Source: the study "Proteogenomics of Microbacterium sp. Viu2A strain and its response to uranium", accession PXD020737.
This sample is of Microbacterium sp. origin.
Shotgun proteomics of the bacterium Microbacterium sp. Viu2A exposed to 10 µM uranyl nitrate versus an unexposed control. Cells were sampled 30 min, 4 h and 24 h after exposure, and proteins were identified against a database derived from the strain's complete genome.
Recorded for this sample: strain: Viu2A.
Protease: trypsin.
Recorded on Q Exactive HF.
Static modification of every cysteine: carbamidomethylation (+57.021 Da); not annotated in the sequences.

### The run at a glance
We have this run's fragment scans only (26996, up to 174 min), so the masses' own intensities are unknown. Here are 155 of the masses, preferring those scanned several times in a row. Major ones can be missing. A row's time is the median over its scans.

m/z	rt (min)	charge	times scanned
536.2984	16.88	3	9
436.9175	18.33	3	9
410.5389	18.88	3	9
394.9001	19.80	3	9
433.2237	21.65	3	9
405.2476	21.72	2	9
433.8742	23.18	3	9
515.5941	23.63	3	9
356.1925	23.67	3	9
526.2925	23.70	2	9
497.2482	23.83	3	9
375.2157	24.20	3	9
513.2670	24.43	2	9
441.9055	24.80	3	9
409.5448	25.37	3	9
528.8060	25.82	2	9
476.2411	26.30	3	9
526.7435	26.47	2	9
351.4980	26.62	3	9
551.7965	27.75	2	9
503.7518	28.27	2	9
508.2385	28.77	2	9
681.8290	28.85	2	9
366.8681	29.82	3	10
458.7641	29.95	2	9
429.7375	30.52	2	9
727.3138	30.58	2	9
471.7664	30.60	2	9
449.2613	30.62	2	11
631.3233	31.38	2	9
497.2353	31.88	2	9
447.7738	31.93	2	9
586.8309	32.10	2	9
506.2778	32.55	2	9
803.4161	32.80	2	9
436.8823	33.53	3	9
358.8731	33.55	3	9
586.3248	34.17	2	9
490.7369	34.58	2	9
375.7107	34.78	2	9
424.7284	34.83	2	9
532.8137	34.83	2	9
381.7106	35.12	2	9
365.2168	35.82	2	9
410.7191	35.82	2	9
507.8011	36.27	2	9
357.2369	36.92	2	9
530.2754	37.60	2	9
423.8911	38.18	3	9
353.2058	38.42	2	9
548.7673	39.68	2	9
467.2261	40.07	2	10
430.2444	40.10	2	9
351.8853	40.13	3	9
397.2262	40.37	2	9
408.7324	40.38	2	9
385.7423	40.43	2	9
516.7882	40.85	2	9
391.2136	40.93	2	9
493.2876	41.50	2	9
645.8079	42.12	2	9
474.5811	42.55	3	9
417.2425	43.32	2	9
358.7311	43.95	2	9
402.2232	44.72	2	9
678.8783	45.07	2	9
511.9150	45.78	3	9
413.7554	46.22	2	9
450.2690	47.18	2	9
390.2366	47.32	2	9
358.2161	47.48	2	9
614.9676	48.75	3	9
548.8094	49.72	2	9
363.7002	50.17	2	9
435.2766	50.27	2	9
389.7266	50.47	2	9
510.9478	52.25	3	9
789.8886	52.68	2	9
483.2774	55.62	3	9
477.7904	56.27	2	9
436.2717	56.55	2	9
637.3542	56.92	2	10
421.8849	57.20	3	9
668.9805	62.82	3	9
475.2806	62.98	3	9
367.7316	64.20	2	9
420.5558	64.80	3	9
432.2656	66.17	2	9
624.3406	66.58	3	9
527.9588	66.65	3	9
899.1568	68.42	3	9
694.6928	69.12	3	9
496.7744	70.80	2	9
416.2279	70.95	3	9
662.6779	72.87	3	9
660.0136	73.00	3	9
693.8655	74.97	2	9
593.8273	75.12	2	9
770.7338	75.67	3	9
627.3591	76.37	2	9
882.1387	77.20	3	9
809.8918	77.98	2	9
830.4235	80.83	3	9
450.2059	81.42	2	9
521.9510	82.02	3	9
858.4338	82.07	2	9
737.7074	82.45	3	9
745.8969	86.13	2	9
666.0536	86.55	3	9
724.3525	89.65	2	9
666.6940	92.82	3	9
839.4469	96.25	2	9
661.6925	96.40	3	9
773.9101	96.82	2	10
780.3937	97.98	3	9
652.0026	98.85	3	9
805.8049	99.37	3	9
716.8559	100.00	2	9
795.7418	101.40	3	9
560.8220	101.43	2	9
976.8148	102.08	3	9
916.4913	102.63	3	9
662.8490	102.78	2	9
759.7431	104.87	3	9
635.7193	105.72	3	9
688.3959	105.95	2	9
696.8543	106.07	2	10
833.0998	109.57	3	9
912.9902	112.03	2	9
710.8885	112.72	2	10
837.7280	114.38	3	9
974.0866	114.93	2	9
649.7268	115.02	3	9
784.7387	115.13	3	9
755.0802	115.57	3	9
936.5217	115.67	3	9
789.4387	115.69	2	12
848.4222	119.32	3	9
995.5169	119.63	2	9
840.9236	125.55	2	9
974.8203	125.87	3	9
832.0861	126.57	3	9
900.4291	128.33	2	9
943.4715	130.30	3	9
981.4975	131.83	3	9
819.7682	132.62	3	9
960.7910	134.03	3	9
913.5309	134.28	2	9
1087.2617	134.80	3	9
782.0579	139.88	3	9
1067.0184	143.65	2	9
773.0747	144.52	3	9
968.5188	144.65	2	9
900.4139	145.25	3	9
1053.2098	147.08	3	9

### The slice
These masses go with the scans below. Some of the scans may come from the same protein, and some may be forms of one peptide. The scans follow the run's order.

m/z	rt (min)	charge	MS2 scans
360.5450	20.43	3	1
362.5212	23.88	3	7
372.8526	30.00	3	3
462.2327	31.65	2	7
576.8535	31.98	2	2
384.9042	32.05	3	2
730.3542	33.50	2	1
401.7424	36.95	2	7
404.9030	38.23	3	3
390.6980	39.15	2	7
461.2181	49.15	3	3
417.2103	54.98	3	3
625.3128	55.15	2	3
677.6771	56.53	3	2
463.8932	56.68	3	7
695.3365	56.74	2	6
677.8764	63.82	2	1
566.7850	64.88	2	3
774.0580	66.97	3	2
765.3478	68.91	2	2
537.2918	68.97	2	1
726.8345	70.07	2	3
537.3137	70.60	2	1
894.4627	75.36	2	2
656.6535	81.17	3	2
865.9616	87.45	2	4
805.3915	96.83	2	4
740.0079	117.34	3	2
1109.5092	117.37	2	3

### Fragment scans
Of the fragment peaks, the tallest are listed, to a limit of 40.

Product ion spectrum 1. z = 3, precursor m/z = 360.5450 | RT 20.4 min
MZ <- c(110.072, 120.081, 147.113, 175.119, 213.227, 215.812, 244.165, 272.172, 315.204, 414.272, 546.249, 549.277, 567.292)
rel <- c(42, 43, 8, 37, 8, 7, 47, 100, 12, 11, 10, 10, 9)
Peak identities: 147.113 = y1; 244.165 = y2; 315.204 = y3; 414.272 = y4; 272.172 = y8+++; 567.292 = b6; 549.277 = b6-H2O; 110.072 = imm(H)
Match: AGHTVTVVAPK
Confidence in the match: 99%

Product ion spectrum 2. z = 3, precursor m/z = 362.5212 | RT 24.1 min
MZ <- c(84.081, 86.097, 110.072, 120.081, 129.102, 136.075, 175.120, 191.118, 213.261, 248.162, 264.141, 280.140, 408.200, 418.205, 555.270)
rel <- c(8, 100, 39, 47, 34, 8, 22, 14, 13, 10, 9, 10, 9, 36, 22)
Peak identities: 175.120 = y1; 418.205 = y3; 280.140 = b3; 408.200 = b4; 555.270 = b5; 86.097 = imm(L/I); 110.072 = imm(H); 120.081 = imm(F)
Match: AAHQFLNER
Confidence in the match: 99%

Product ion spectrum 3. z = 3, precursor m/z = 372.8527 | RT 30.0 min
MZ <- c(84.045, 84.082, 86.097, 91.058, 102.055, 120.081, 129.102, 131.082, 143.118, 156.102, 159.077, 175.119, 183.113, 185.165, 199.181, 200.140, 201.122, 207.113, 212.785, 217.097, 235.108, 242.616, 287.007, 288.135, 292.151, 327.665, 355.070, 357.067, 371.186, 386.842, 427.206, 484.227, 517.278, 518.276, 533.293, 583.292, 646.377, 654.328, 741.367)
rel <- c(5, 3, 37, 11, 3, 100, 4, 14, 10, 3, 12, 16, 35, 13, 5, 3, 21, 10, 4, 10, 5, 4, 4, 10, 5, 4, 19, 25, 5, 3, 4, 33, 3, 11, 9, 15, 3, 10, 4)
Peak identities: 175.119 = y1; 427.206 = y3; 484.227 = y4; 242.616 = y4++; 583.292 = y5; 292.151 = y5++; 654.328 = y6; 327.665 = y6++; 741.367 = y7; 371.186 = y7++; 102.055 = a1; 201.122 = a2; 131.082 = int SA-CO; 159.077 = int SA; 207.113 = int FS-CO; 217.097 = int FS-H2O; 235.108 = int FS; 84.045 = imm(E-H2O); 120.081 = imm(F)
Match: EVFSAVGHDR
Confidence in the match: 99%

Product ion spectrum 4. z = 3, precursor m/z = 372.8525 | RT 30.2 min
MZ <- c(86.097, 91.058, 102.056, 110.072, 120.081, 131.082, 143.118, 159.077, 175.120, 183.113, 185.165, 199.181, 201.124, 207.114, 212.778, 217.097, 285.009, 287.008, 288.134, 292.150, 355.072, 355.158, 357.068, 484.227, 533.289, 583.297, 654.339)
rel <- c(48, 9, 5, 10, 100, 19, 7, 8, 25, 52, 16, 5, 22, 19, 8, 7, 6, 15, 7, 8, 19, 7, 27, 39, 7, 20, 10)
Same precursor as scan 3 and at about the same time. Recurring here: that scan's y1, y4, y5, y5++ and y6.
Peak identities: 175.120 = y1; 484.227 = y4; 583.297 = y5; 292.150 = y5++; 654.339 = y6; 102.056 = a1; 201.124 = a2; 131.082 = int SA-CO; 159.077 = int SA; 110.072 = imm(H); 120.081 = imm(F)
Match: EVFSAVGHDR
Confidence in the match: 90%

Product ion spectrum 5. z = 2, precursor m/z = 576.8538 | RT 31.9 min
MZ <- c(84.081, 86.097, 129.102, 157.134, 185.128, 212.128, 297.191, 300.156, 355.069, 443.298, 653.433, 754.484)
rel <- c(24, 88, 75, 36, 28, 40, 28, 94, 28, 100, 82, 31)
Peak identities: 443.298 = y4; 653.433 = y6; 754.484 = y7; 185.128 = b2; 300.156 = b3; 129.102 = y1-H2O; 157.134 = a2; 297.191 = int PAK; 84.081 = imm(K-NH3); 86.097 = imm(L/I)
Match: LADVTPIPAKK
Confidence in the match: 99%

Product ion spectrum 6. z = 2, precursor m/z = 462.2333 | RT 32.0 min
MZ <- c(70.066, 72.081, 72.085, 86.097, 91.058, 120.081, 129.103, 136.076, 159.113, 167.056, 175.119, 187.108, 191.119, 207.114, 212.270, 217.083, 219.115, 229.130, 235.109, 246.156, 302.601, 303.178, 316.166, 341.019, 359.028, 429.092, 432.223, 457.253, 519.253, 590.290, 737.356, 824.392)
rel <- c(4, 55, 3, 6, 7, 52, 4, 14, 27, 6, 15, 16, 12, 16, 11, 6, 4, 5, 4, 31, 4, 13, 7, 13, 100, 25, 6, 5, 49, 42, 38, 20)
Peak identities: 175.119 = y1; 303.178 = y3; 432.223 = y4; 519.253 = y5; 590.290 = y6; 737.356 = y7; 824.392 = y8; 187.108 = b2; 316.166 = b3-H2O; 159.113 = a2; 191.119 = int FA-CO; 207.114 = int SF-CO; 217.083 = int SE; 219.115 = int FA; 235.109 = int SF; 72.081 = imm(V); 120.081 = imm(F)
Match: VSFASEAGR
Confidence in the match: 99%

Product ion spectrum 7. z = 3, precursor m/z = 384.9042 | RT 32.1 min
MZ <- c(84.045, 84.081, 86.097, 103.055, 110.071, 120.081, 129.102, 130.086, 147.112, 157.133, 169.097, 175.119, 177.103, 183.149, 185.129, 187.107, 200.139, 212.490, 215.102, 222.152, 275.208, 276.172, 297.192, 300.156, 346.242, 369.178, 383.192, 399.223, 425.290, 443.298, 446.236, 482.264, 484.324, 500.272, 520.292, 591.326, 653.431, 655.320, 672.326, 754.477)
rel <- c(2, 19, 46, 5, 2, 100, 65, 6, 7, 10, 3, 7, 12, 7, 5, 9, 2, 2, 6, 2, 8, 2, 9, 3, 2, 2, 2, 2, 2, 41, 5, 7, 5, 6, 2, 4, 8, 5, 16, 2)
Same neutral mass as scan 5, in a different charge state and at about the same time. The peaks in common include scan 5's b2, b3, y4, y6 and y7.
Peak identities: 147.112 = y1; 275.208 = y2; 346.242 = y3; 443.298 = y4; 222.152 = y4++; 653.431 = y6; 754.477 = y7; 185.129 = b2; 300.156 = b3; 399.223 = b4; 500.272 = b5; 129.102 = y1-H2O; 130.086 = y1-NH3; 482.264 = b5-H2O; 157.133 = a2; 297.192 = int PAK; 84.081 = imm(K-NH3); 86.097 = imm(L/I)
Match: LADVTPIPAKK
Confidence in the match: 99%

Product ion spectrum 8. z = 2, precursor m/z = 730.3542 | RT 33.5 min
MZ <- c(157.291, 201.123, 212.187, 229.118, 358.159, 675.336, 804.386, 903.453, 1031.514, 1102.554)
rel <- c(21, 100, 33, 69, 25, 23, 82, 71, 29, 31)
Peak identities: 675.336 = y5; 804.386 = y6; 903.453 = y7; 1031.514 = y8; 1102.554 = y9; 229.118 = b2; 358.159 = b3; 201.123 = a2
Match: DLEAQVEEKNER
Confidence in the match: 99%

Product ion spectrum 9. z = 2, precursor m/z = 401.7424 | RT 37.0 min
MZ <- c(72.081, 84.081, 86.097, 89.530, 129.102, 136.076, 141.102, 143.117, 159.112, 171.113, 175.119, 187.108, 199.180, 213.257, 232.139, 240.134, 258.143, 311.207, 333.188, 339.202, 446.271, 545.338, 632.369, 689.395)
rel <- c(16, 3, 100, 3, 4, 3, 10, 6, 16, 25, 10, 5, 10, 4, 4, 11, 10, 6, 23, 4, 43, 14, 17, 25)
Peak identities: 175.119 = y1; 232.139 = y2; 333.188 = y3; 446.271 = y4; 545.338 = y5; 632.369 = y6; 689.395 = y7; 171.113 = b2; 258.143 = b3; 240.134 = b3-H2O; 339.202 = b4-H2O; 143.117 = a2; 159.112 = int SV-CO; 187.108 = int SV; 72.081 = imm(V); 86.097 = imm(L/I)
Match: LGSVLTGR
Confidence in the match: 99%

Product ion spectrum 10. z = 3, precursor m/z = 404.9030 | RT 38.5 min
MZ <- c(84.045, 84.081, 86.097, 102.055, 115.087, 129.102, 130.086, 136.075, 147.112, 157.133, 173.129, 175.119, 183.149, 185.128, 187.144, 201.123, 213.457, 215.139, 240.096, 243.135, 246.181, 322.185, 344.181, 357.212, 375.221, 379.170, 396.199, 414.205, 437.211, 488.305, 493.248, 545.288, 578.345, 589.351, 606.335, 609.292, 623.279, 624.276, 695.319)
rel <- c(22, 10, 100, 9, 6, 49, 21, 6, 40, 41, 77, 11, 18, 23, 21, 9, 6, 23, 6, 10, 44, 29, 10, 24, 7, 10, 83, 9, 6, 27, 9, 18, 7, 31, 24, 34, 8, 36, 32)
Peak identities: 147.112 = y1; 246.181 = y2; 375.221 = y3; 488.305 = y4; 589.351 = y5; 414.205 = b3; 129.102 = y1-H2O; 130.086 = y1-NH3; 357.212 = y3-H2O; 240.096 = b2-H2O; 396.199 = b3-H2O; 493.248 = b4-H2O; 606.335 = b5-H2O; 102.055 = a1; 187.144 = int IT-CO; 215.139 = int IT; 344.181 = int TLE; 84.045 = imm(E-H2O); 84.081 = imm(K-NH3); 86.097 = imm(L/I)
Match: EQRPITLEVK
Confidence in the match: 99%

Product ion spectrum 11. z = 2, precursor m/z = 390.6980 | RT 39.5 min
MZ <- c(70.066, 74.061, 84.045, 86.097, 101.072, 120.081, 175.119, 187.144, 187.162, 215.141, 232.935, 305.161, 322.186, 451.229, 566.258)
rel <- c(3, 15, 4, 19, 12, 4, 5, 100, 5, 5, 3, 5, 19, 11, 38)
Peak identities: no ion series assigned
Match: none found

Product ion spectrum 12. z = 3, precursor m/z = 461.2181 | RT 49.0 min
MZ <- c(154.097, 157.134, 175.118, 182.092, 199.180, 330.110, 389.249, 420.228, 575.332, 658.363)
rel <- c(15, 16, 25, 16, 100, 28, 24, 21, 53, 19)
Peak identities: 175.118 = y1; 389.249 = y3; 575.332 = y4; 658.363 = y5-H2O
Match: FGDADAETWLTR
Confidence in the match: 90%

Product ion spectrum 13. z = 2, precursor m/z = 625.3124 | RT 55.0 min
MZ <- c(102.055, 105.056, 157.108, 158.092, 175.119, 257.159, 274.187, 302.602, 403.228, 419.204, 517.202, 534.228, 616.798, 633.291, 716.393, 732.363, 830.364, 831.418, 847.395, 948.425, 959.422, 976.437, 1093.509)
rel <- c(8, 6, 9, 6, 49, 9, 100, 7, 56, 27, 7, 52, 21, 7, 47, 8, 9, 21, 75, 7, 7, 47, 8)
Peak identities: 175.119 = y1; 274.187 = y2; 403.228 = y3; 716.393 = y6; 831.418 = y7; 1093.509 = y9; 419.204 = b3; 534.228 = b4; 633.291 = b5; 732.363 = b6; 847.395 = b7; 976.437 = b8; 157.108 = y1-H2O; 158.092 = y1-NH3; 257.159 = y2-NH3; 517.202 = b4-NH3; 830.364 = b7-NH3; 959.422 = b8-NH3; 616.798 = precursor-NH3++; 102.055 = imm(E)
Match: RFDDVVDEVR
Confidence in the match: 99%

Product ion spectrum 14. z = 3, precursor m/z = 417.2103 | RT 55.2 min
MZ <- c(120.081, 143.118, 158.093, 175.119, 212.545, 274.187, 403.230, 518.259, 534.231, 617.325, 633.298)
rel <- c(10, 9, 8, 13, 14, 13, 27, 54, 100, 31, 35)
Same neutral mass as scan 13, in a different charge state and at about the same time. The peaks in common include scan 13's b4, b5, y1, y2 and y3.
Peak identities: 175.119 = y1; 274.187 = y2; 403.230 = y3; 518.259 = y4; 617.325 = y5; 534.231 = b4; 633.298 = b5; 158.093 = y1-NH3; 120.081 = imm(F)
Match: RFDDVVDEVR
Confidence in the match: 99%

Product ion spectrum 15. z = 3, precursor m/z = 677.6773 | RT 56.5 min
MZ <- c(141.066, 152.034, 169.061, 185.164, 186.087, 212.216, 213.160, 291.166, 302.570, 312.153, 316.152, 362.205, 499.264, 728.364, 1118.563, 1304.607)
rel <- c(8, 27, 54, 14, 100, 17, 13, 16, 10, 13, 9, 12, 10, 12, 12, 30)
Peak identities: 291.166 = y3; 362.205 = y4; 499.264 = y5; 728.364 = y7; 1118.563 = y10; 1304.607 = y12; 186.087 = b2; 169.061 = b2-NH3; 316.152 = int VDT
Match: GQVDTLLGEDFKTQHASGK
Confidence in the match: 90%

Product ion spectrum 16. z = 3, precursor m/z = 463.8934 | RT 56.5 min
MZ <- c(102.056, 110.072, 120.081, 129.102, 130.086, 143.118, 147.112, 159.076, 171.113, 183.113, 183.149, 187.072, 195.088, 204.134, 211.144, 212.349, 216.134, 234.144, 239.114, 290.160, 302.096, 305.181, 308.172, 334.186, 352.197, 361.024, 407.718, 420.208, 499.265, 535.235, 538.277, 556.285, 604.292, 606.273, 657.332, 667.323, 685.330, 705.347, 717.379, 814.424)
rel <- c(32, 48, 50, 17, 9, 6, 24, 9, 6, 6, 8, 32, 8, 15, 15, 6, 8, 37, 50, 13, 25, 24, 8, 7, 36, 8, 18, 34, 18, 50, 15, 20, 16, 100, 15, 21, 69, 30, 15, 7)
Peak identities: 147.112 = y1; 234.144 = y2; 305.181 = y3; 420.208 = y4; 535.235 = y5; 606.273 = y6; 705.347 = y7; 239.114 = b2; 352.197 = b3; 499.265 = b4; 556.285 = b5; 685.330 = b6; 129.102 = y1-H2O; 130.086 = y1-NH3; 216.134 = y2-H2O; 334.186 = b3-H2O; 538.277 = b5-H2O; 667.323 = b6-H2O; 657.332 = a6; 143.118 = int VA-CO; 159.076 = int AS; 171.113 = int VA; 187.072 = int GE; 302.096 = int ADD; 102.056 = imm(E); 110.072 = imm(H); 120.081 = imm(F)
Match: HTIFGEVADDASK
Confidence in the match: 99%

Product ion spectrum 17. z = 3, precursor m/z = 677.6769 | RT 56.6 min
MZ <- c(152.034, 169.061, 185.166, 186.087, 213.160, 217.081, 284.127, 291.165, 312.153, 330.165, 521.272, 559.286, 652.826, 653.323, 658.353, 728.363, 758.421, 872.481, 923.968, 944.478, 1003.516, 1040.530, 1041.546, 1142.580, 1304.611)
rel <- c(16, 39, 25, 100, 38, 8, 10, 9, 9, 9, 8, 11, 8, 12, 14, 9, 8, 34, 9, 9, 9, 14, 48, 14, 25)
The same precursor as scan 15 and at about the same time. Recurring here: scan 15's b2, y3, y7 and y12.
Peak identities: 291.165 = y3; 728.363 = y7; 1003.516 = y9; 1304.611 = y12; 186.087 = b2; 169.061 = b2-NH3; 217.081 = int DT; 312.153 = int DTL-H2O; 330.165 = int DTL
Match: GQVDTLLGEDFKTQHASGK
Confidence in the match: 90%

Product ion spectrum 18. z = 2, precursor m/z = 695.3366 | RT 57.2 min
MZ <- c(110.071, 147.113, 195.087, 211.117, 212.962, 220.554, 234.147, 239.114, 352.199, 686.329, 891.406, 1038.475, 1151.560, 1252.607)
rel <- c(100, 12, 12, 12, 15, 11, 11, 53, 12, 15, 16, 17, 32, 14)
Same neutral mass as scan 16, at another charge. The peaks in common include that scan's b2, b3, y1 and y2.
Peak identities: 147.113 = y1; 234.147 = y2; 891.406 = y9; 1038.475 = y10; 1151.560 = y11; 1252.607 = y12; 239.114 = b2; 352.199 = b3; 211.117 = a2; 686.329 = precursor-H2O++; 110.071 = imm(H)
Match: HTIFGEVADDASK
Confidence in the match: 99%

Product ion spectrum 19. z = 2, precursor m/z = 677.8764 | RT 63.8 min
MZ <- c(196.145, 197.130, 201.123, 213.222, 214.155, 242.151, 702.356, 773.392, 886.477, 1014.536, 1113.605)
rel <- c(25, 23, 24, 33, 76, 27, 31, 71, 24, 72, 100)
Peak identities: 702.356 = y7; 773.392 = y8; 886.477 = y9; 1014.536 = y11; 1113.605 = y12; 242.151 = b2; 214.155 = a2
Match: QIVGALANEGGLGR
Confidence in the match: 90%

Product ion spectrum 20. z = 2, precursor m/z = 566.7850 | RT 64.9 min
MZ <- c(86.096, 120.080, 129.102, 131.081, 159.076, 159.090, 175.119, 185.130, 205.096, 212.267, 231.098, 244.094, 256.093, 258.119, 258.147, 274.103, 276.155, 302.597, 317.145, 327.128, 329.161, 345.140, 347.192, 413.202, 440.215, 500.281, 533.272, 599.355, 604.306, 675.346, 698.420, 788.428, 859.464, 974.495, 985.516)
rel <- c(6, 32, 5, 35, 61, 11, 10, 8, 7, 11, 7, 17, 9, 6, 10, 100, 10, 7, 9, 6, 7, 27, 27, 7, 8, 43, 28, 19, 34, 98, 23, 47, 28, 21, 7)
Peak identities: 276.155 = y2; 347.192 = y3; 533.272 = y4; 604.306 = y5; 675.346 = y6; 788.428 = y7; 859.464 = y8; 974.495 = y9; 159.076 = b2; 274.103 = b3; 345.140 = b4; 129.102 = y1-H2O; 258.147 = y2-H2O; 256.093 = b3-H2O; 327.128 = b4-H2O; 440.215 = b5-H2O; 131.081 = a2; 317.145 = a4; 185.130 = int AL; 244.094 = int GDA; 329.161 = int AAW; 86.096 = imm(L/I); 159.090 = imm(W)
Match: TGDALAAWAEK
Confidence in the match: 99%

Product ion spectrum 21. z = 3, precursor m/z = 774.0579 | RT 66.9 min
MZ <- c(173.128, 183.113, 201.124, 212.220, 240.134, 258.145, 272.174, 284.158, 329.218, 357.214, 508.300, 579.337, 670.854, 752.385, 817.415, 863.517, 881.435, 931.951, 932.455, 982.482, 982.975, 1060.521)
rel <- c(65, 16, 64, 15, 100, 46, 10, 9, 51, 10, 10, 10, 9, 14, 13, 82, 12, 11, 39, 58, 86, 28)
Peak identities: 272.174 = y2; 863.517 = y8; 670.854 = y13++; 752.385 = y14++; 881.435 = y16++; 931.951 = y17++; 982.482 = y18++; 1060.521 = y20++; 201.124 = b2; 258.145 = b3; 357.214 = b4; 508.300 = y4-NH3; 579.337 = y5-NH3; 183.113 = b2-H2O; 240.134 = b3-H2O; 173.128 = a2; 329.218 = a4
Match: VTGVTTEEYFGSADAPVAPRPR
Confidence in the match: 90%

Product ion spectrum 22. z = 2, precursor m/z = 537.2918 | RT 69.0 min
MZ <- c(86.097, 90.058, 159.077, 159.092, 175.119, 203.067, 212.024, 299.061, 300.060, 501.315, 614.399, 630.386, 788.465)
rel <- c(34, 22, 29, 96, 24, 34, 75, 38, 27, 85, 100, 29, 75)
Peak identities: 175.119 = y1; 501.315 = y4; 614.399 = y5; 203.067 = b2; 86.097 = imm(L/I); 159.092 = imm(W)
Match: SDAWLVVQR
Confidence in the match: 99%

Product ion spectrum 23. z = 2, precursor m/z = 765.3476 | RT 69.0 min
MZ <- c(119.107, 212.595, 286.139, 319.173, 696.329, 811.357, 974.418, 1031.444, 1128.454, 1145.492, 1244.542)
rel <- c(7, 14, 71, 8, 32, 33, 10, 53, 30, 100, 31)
Peak identities: 319.173 = y3; 696.329 = y6; 811.357 = y7; 974.418 = y8; 1031.444 = y9; 1145.492 = y10; 1244.542 = y11; 286.139 = b3; 1128.454 = y10-NH3
Match: GDIVNGYDFTEGSR
Confidence in the match: 99%

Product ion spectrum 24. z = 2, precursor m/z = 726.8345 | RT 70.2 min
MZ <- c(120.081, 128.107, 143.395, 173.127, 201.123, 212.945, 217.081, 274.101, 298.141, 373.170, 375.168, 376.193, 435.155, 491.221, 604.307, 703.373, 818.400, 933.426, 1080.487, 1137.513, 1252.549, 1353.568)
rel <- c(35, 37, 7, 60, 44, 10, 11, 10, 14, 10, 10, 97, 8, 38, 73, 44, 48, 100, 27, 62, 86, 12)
Peak identities: 376.193 = y4; 491.221 = y5; 604.307 = y6; 703.373 = y7; 818.400 = y8; 933.426 = y9; 1080.487 = y10; 1137.513 = y11; 1252.549 = y12; 201.123 = b2; 373.170 = b4; 298.141 = b3-H2O; 173.127 = a2; 217.081 = int TD; 274.101 = int TDG; 120.081 = imm(F)
Match: VTDGFDDVIDGSGR
Confidence in the match: 99%

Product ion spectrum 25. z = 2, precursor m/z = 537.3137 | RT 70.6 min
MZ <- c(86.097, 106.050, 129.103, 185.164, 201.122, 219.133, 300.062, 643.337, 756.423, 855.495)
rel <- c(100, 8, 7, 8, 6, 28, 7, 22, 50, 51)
Peak identities: 106.050 = y1; 219.133 = y2; 643.337 = b6; 756.423 = b7; 855.495 = b8; 201.122 = y2-H2O; 86.097 = imm(L/I)
Match: KQTN[Deamidated]GLLVLS
Confidence in the match: 85%

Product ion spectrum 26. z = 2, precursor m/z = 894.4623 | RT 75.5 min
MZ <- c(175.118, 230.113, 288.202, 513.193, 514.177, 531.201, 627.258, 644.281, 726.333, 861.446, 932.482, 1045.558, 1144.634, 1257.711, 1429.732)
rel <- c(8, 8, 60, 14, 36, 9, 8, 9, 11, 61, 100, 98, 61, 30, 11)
Peak identities: 175.118 = y1; 288.202 = y2; 861.446 = y8; 932.482 = y9; 1045.558 = y10; 1144.634 = y11; 1257.711 = y12; 230.113 = b2; 531.201 = b5; 644.281 = b6; 513.193 = b5-H2O; 514.177 = b5-NH3; 627.258 = b6-NH3; 726.333 = b7-NH3
Match: QTEGDIVIAGTSVNDIR
Confidence in the match: 99%

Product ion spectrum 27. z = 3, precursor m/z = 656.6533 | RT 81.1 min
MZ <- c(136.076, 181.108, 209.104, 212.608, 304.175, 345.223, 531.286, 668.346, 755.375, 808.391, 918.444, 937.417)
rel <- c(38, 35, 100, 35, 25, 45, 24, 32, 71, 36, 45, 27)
Peak identities: 345.223 = y3; 531.286 = y5; 668.346 = y6; 755.375 = y7; 918.444 = y8; 209.104 = b2; 808.391 = b7; 937.417 = b8; 304.175 = b3-H2O; 181.108 = a2; 136.076 = imm(Y)
Match: HAIEELDEIYSHADGIR
Confidence in the match: 99%

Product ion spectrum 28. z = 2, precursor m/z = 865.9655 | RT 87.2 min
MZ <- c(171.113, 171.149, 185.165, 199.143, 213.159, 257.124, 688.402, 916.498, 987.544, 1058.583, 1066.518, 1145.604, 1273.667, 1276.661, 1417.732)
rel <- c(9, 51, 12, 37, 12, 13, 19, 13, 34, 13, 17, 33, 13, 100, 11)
Peak identities: 688.402 = y6; 916.498 = y8; 987.544 = y9; 1058.583 = y10; 1145.604 = y11; 1273.667 = y13; 1417.732 = y15; 213.159 = b2; 185.165 = a2; 171.113 = int GI
Match: VLTSGGASAAIDGIETLR
Confidence in the match: 90%

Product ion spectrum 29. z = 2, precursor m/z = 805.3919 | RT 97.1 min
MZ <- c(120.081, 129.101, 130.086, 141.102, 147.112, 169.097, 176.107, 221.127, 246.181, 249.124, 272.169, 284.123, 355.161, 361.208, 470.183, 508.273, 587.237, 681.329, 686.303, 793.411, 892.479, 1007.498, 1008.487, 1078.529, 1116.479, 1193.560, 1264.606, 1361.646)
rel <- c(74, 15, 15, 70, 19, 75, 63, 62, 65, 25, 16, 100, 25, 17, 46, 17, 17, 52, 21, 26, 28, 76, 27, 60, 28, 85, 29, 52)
Peak identities: 147.112 = y1; 246.181 = y2; 361.208 = y3; 508.273 = y4; 793.411 = y7; 892.479 = y8; 1007.498 = y9; 1078.529 = y10; 1193.560 = y11; 1264.606 = y12; 1361.646 = y13; 681.329 = y13++; 249.124 = b2; 129.101 = y1-H2O; 130.086 = y1-NH3; 221.127 = a2; 141.102 = int PA-CO; 169.097 = int PA; 284.123 = int PAD; 355.161 = int PADA; 470.183 = int PADAD; 120.081 = imm(F)
Match: FTPADADVDAVFDVK
Confidence in the match: 99%

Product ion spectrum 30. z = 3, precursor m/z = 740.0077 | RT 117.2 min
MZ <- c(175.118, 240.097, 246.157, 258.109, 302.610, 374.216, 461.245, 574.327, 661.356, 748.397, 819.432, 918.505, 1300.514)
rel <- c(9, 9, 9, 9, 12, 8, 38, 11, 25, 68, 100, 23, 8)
Peak identities: 175.118 = y1; 246.157 = y2; 374.216 = y3; 461.245 = y4; 574.327 = y5; 661.356 = y6; 748.397 = y7; 819.432 = y8; 918.505 = y9; 1300.514 = b12; 240.097 = int EQ-H2O; 258.109 = int EQ
Match: ADFGASYAEMEQVASSLSQAR
Confidence in the match: 90%

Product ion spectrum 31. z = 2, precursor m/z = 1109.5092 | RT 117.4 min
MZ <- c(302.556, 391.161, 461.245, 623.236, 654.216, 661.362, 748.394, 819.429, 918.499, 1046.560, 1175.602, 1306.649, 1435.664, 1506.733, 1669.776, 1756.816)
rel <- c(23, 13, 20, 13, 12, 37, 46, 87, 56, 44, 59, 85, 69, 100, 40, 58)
Same neutral mass as scan 30, in a different charge state and at about the same time. Recurring here: scan 30's y4, y6, y7, y8 and y9.
Peak identities: 461.245 = y4; 661.362 = y6; 748.394 = y7; 819.429 = y8; 918.499 = y9; 1046.560 = y10; 1175.602 = y11; 1306.649 = y12; 1435.664 = y13; 1506.733 = y14; 1669.776 = y15; 1756.816 = y16; 391.161 = b4
Match: ADFGASYAEMEQVASSLSQAR
Confidence in the match: 99%

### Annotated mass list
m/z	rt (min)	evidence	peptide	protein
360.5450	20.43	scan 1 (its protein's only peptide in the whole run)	AGHTVTVVAPK	Glycosyltransferase (A0ACD4B4W7) (rests on one peptide)
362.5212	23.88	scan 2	AAHQFLNER	Type I restriction enzyme HsdR N-terminal domain-containing protein (A0AAJ5VBS8)
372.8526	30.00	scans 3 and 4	EVFSAVGHDR	Bifunctional dTDP-4-dehydrorhamnose 3,5-epimerase family protein/NAD(P)-dependent oxidoreductase (A0ACD4B2H5)
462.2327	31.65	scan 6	VSFASEAGR	ABC transporter ATP-binding protein (A0AAD4A036)
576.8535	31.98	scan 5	LADVTPIPAKK	Bifunctional dTDP-4-dehydrorhamnose 3,5-epimerase family protein/NAD(P)-dependent oxidoreductase (A0ACD4B2H5)
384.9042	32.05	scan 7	LADVTPIPAKK	Bifunctional dTDP-4-dehydrorhamnose 3,5-epimerase family protein/NAD(P)-dependent oxidoreductase (A0ACD4B2H5)
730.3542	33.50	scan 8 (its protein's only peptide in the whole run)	DLEAQVEEKNER	purE (rests on one peptide)
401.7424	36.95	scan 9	LGSVLTGR	3-hydroxybenzoate 4-monooxygenase (A0AAD3ZYF2)
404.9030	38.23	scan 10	EQRPITLEVK	ABC transporter ATP-binding protein (A0AAD4A036)
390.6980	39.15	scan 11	not assigned	-
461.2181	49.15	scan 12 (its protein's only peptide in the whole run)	FGDADAETWLTR	Formimidoylglutamate deiminase (A0A4Y3QPB3) (rests on one peptide)
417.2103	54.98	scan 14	RFDDVVDEVR	Phospho-2-dehydro-3-deoxyheptonate aldolase (A0A4Y4B7J5)
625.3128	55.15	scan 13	RFDDVVDEVR	Phospho-2-dehydro-3-deoxyheptonate aldolase (A0A4Y4B7J5)
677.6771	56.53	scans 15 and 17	GQVDTLLGEDFKTQHASGK	WXG100 family type VII secretion target (A0AAD3X157)
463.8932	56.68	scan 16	HTIFGEVADDASK	Peptidyl-prolyl cis-trans isomerase (A0A4Y4B4N0)
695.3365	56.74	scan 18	HTIFGEVADDASK	Peptidyl-prolyl cis-trans isomerase (A0A4Y4B4N0)
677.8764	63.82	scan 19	QIVGALANEGGLGR	deaD
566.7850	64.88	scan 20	TGDALAAWAEK	3-hydroxybenzoate 4-monooxygenase (A0AAD3ZYF2)
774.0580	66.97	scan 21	VTGVTTEEYFGSADAPVAPRPR	Bifunctional dTDP-4-dehydrorhamnose 3,5-epimerase family protein/NAD(P)-dependent oxidoreductase (A0ACD4B2H5)
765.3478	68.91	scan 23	GDIVNGYDFTEGSR	Phospho-2-dehydro-3-deoxyheptonate aldolase (A0A4Y4B7J5)
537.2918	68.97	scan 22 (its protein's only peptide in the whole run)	SDAWLVVQR	16S RNA G1207 methylase RsmC (A0A4Y4B986) (rests on one peptide)
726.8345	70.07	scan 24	VTDGFDDVIDGSGR	3-hydroxybenzoate 4-monooxygenase (A0AAD3ZYF2)
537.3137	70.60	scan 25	KQTN[Deamidated]GLLVLS	Superoxide dismutase (A0ACD4B9N3)
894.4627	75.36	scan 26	QTEGDIVIAGTSVNDIR	ABC transporter ATP-binding protein (A0AAD4A036)
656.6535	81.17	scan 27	HAIEELDEIYSHADGIR	Type I restriction enzyme HsdR N-terminal domain-containing protein (A0AAJ5VBS8)
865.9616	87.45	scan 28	VLTSGGASAAIDGIETLR	cutC
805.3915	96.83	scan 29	FTPADADVDAVFDVK	3-hydroxybenzoate 4-monooxygenase (A0AAD3ZYF2)
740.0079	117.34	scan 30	ADFGASYAEMEQVASSLSQAR	WXG100 family type VII secretion target (A0AAD3X157)
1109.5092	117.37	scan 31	ADFGASYAEMEQVASSLSQAR	WXG100 family type VII secretion target (A0AAD3X157)

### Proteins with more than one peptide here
- Scans 2 and 27: 2 peptides of Type I restriction enzyme HsdR N-terminal domain-containing protein (PWF71_01115, A0AAJ5VBS8, Microbacterium maritypicum). These scans cover residues 219-227 and 337-353 of its 361 residues.
- Scans 3, 4, 5, 7 and 21: 3 peptides of Bifunctional dTDP-4-dehydrorhamnose 3,5-epimerase family protein/NAD(P)-dependent oxidoreductase (NMQ05_11505, A0ACD4B2H5, Microbacterium maritypicum). These scans cover residues 178-188, 407-416 and 419-440 of its 469 residues.
- Scans 6, 10 and 26: 3 peptides of ABC transporter ATP-binding protein (F6W70_09615, A0AAD4A036, Microbacterium maritypicum). These scans cover residues 12-20, 354-363 and 423-439 of its 642 residues.
- Scans 9, 20, 24 and 29: 4 peptides of 3-hydroxybenzoate 4-monooxygenase (F6W70_14600, A0AAD3ZYF2, Microbacterium maritypicum). These scans cover residues 322-335, 371-378, 499-509 and 517-531 of its 623 residues.
- Scans 13, 14 and 23: 2 peptides of Phospho-2-dehydro-3-deoxyheptonate aldolase (F6W70_10415, A0A4Y4B7J5, Microbacterium maritypicum). These scans cover residues 136-149 and 366-375 of its 446 residues.
- Scans 15, 17, 30 and 31: 2 peptides of WXG100 family type VII secretion target (F6W70_12220, A0AAD3X157, Microbacterium maritypicum). These scans cover residues 2-22 and 34-52 of its 95 residues.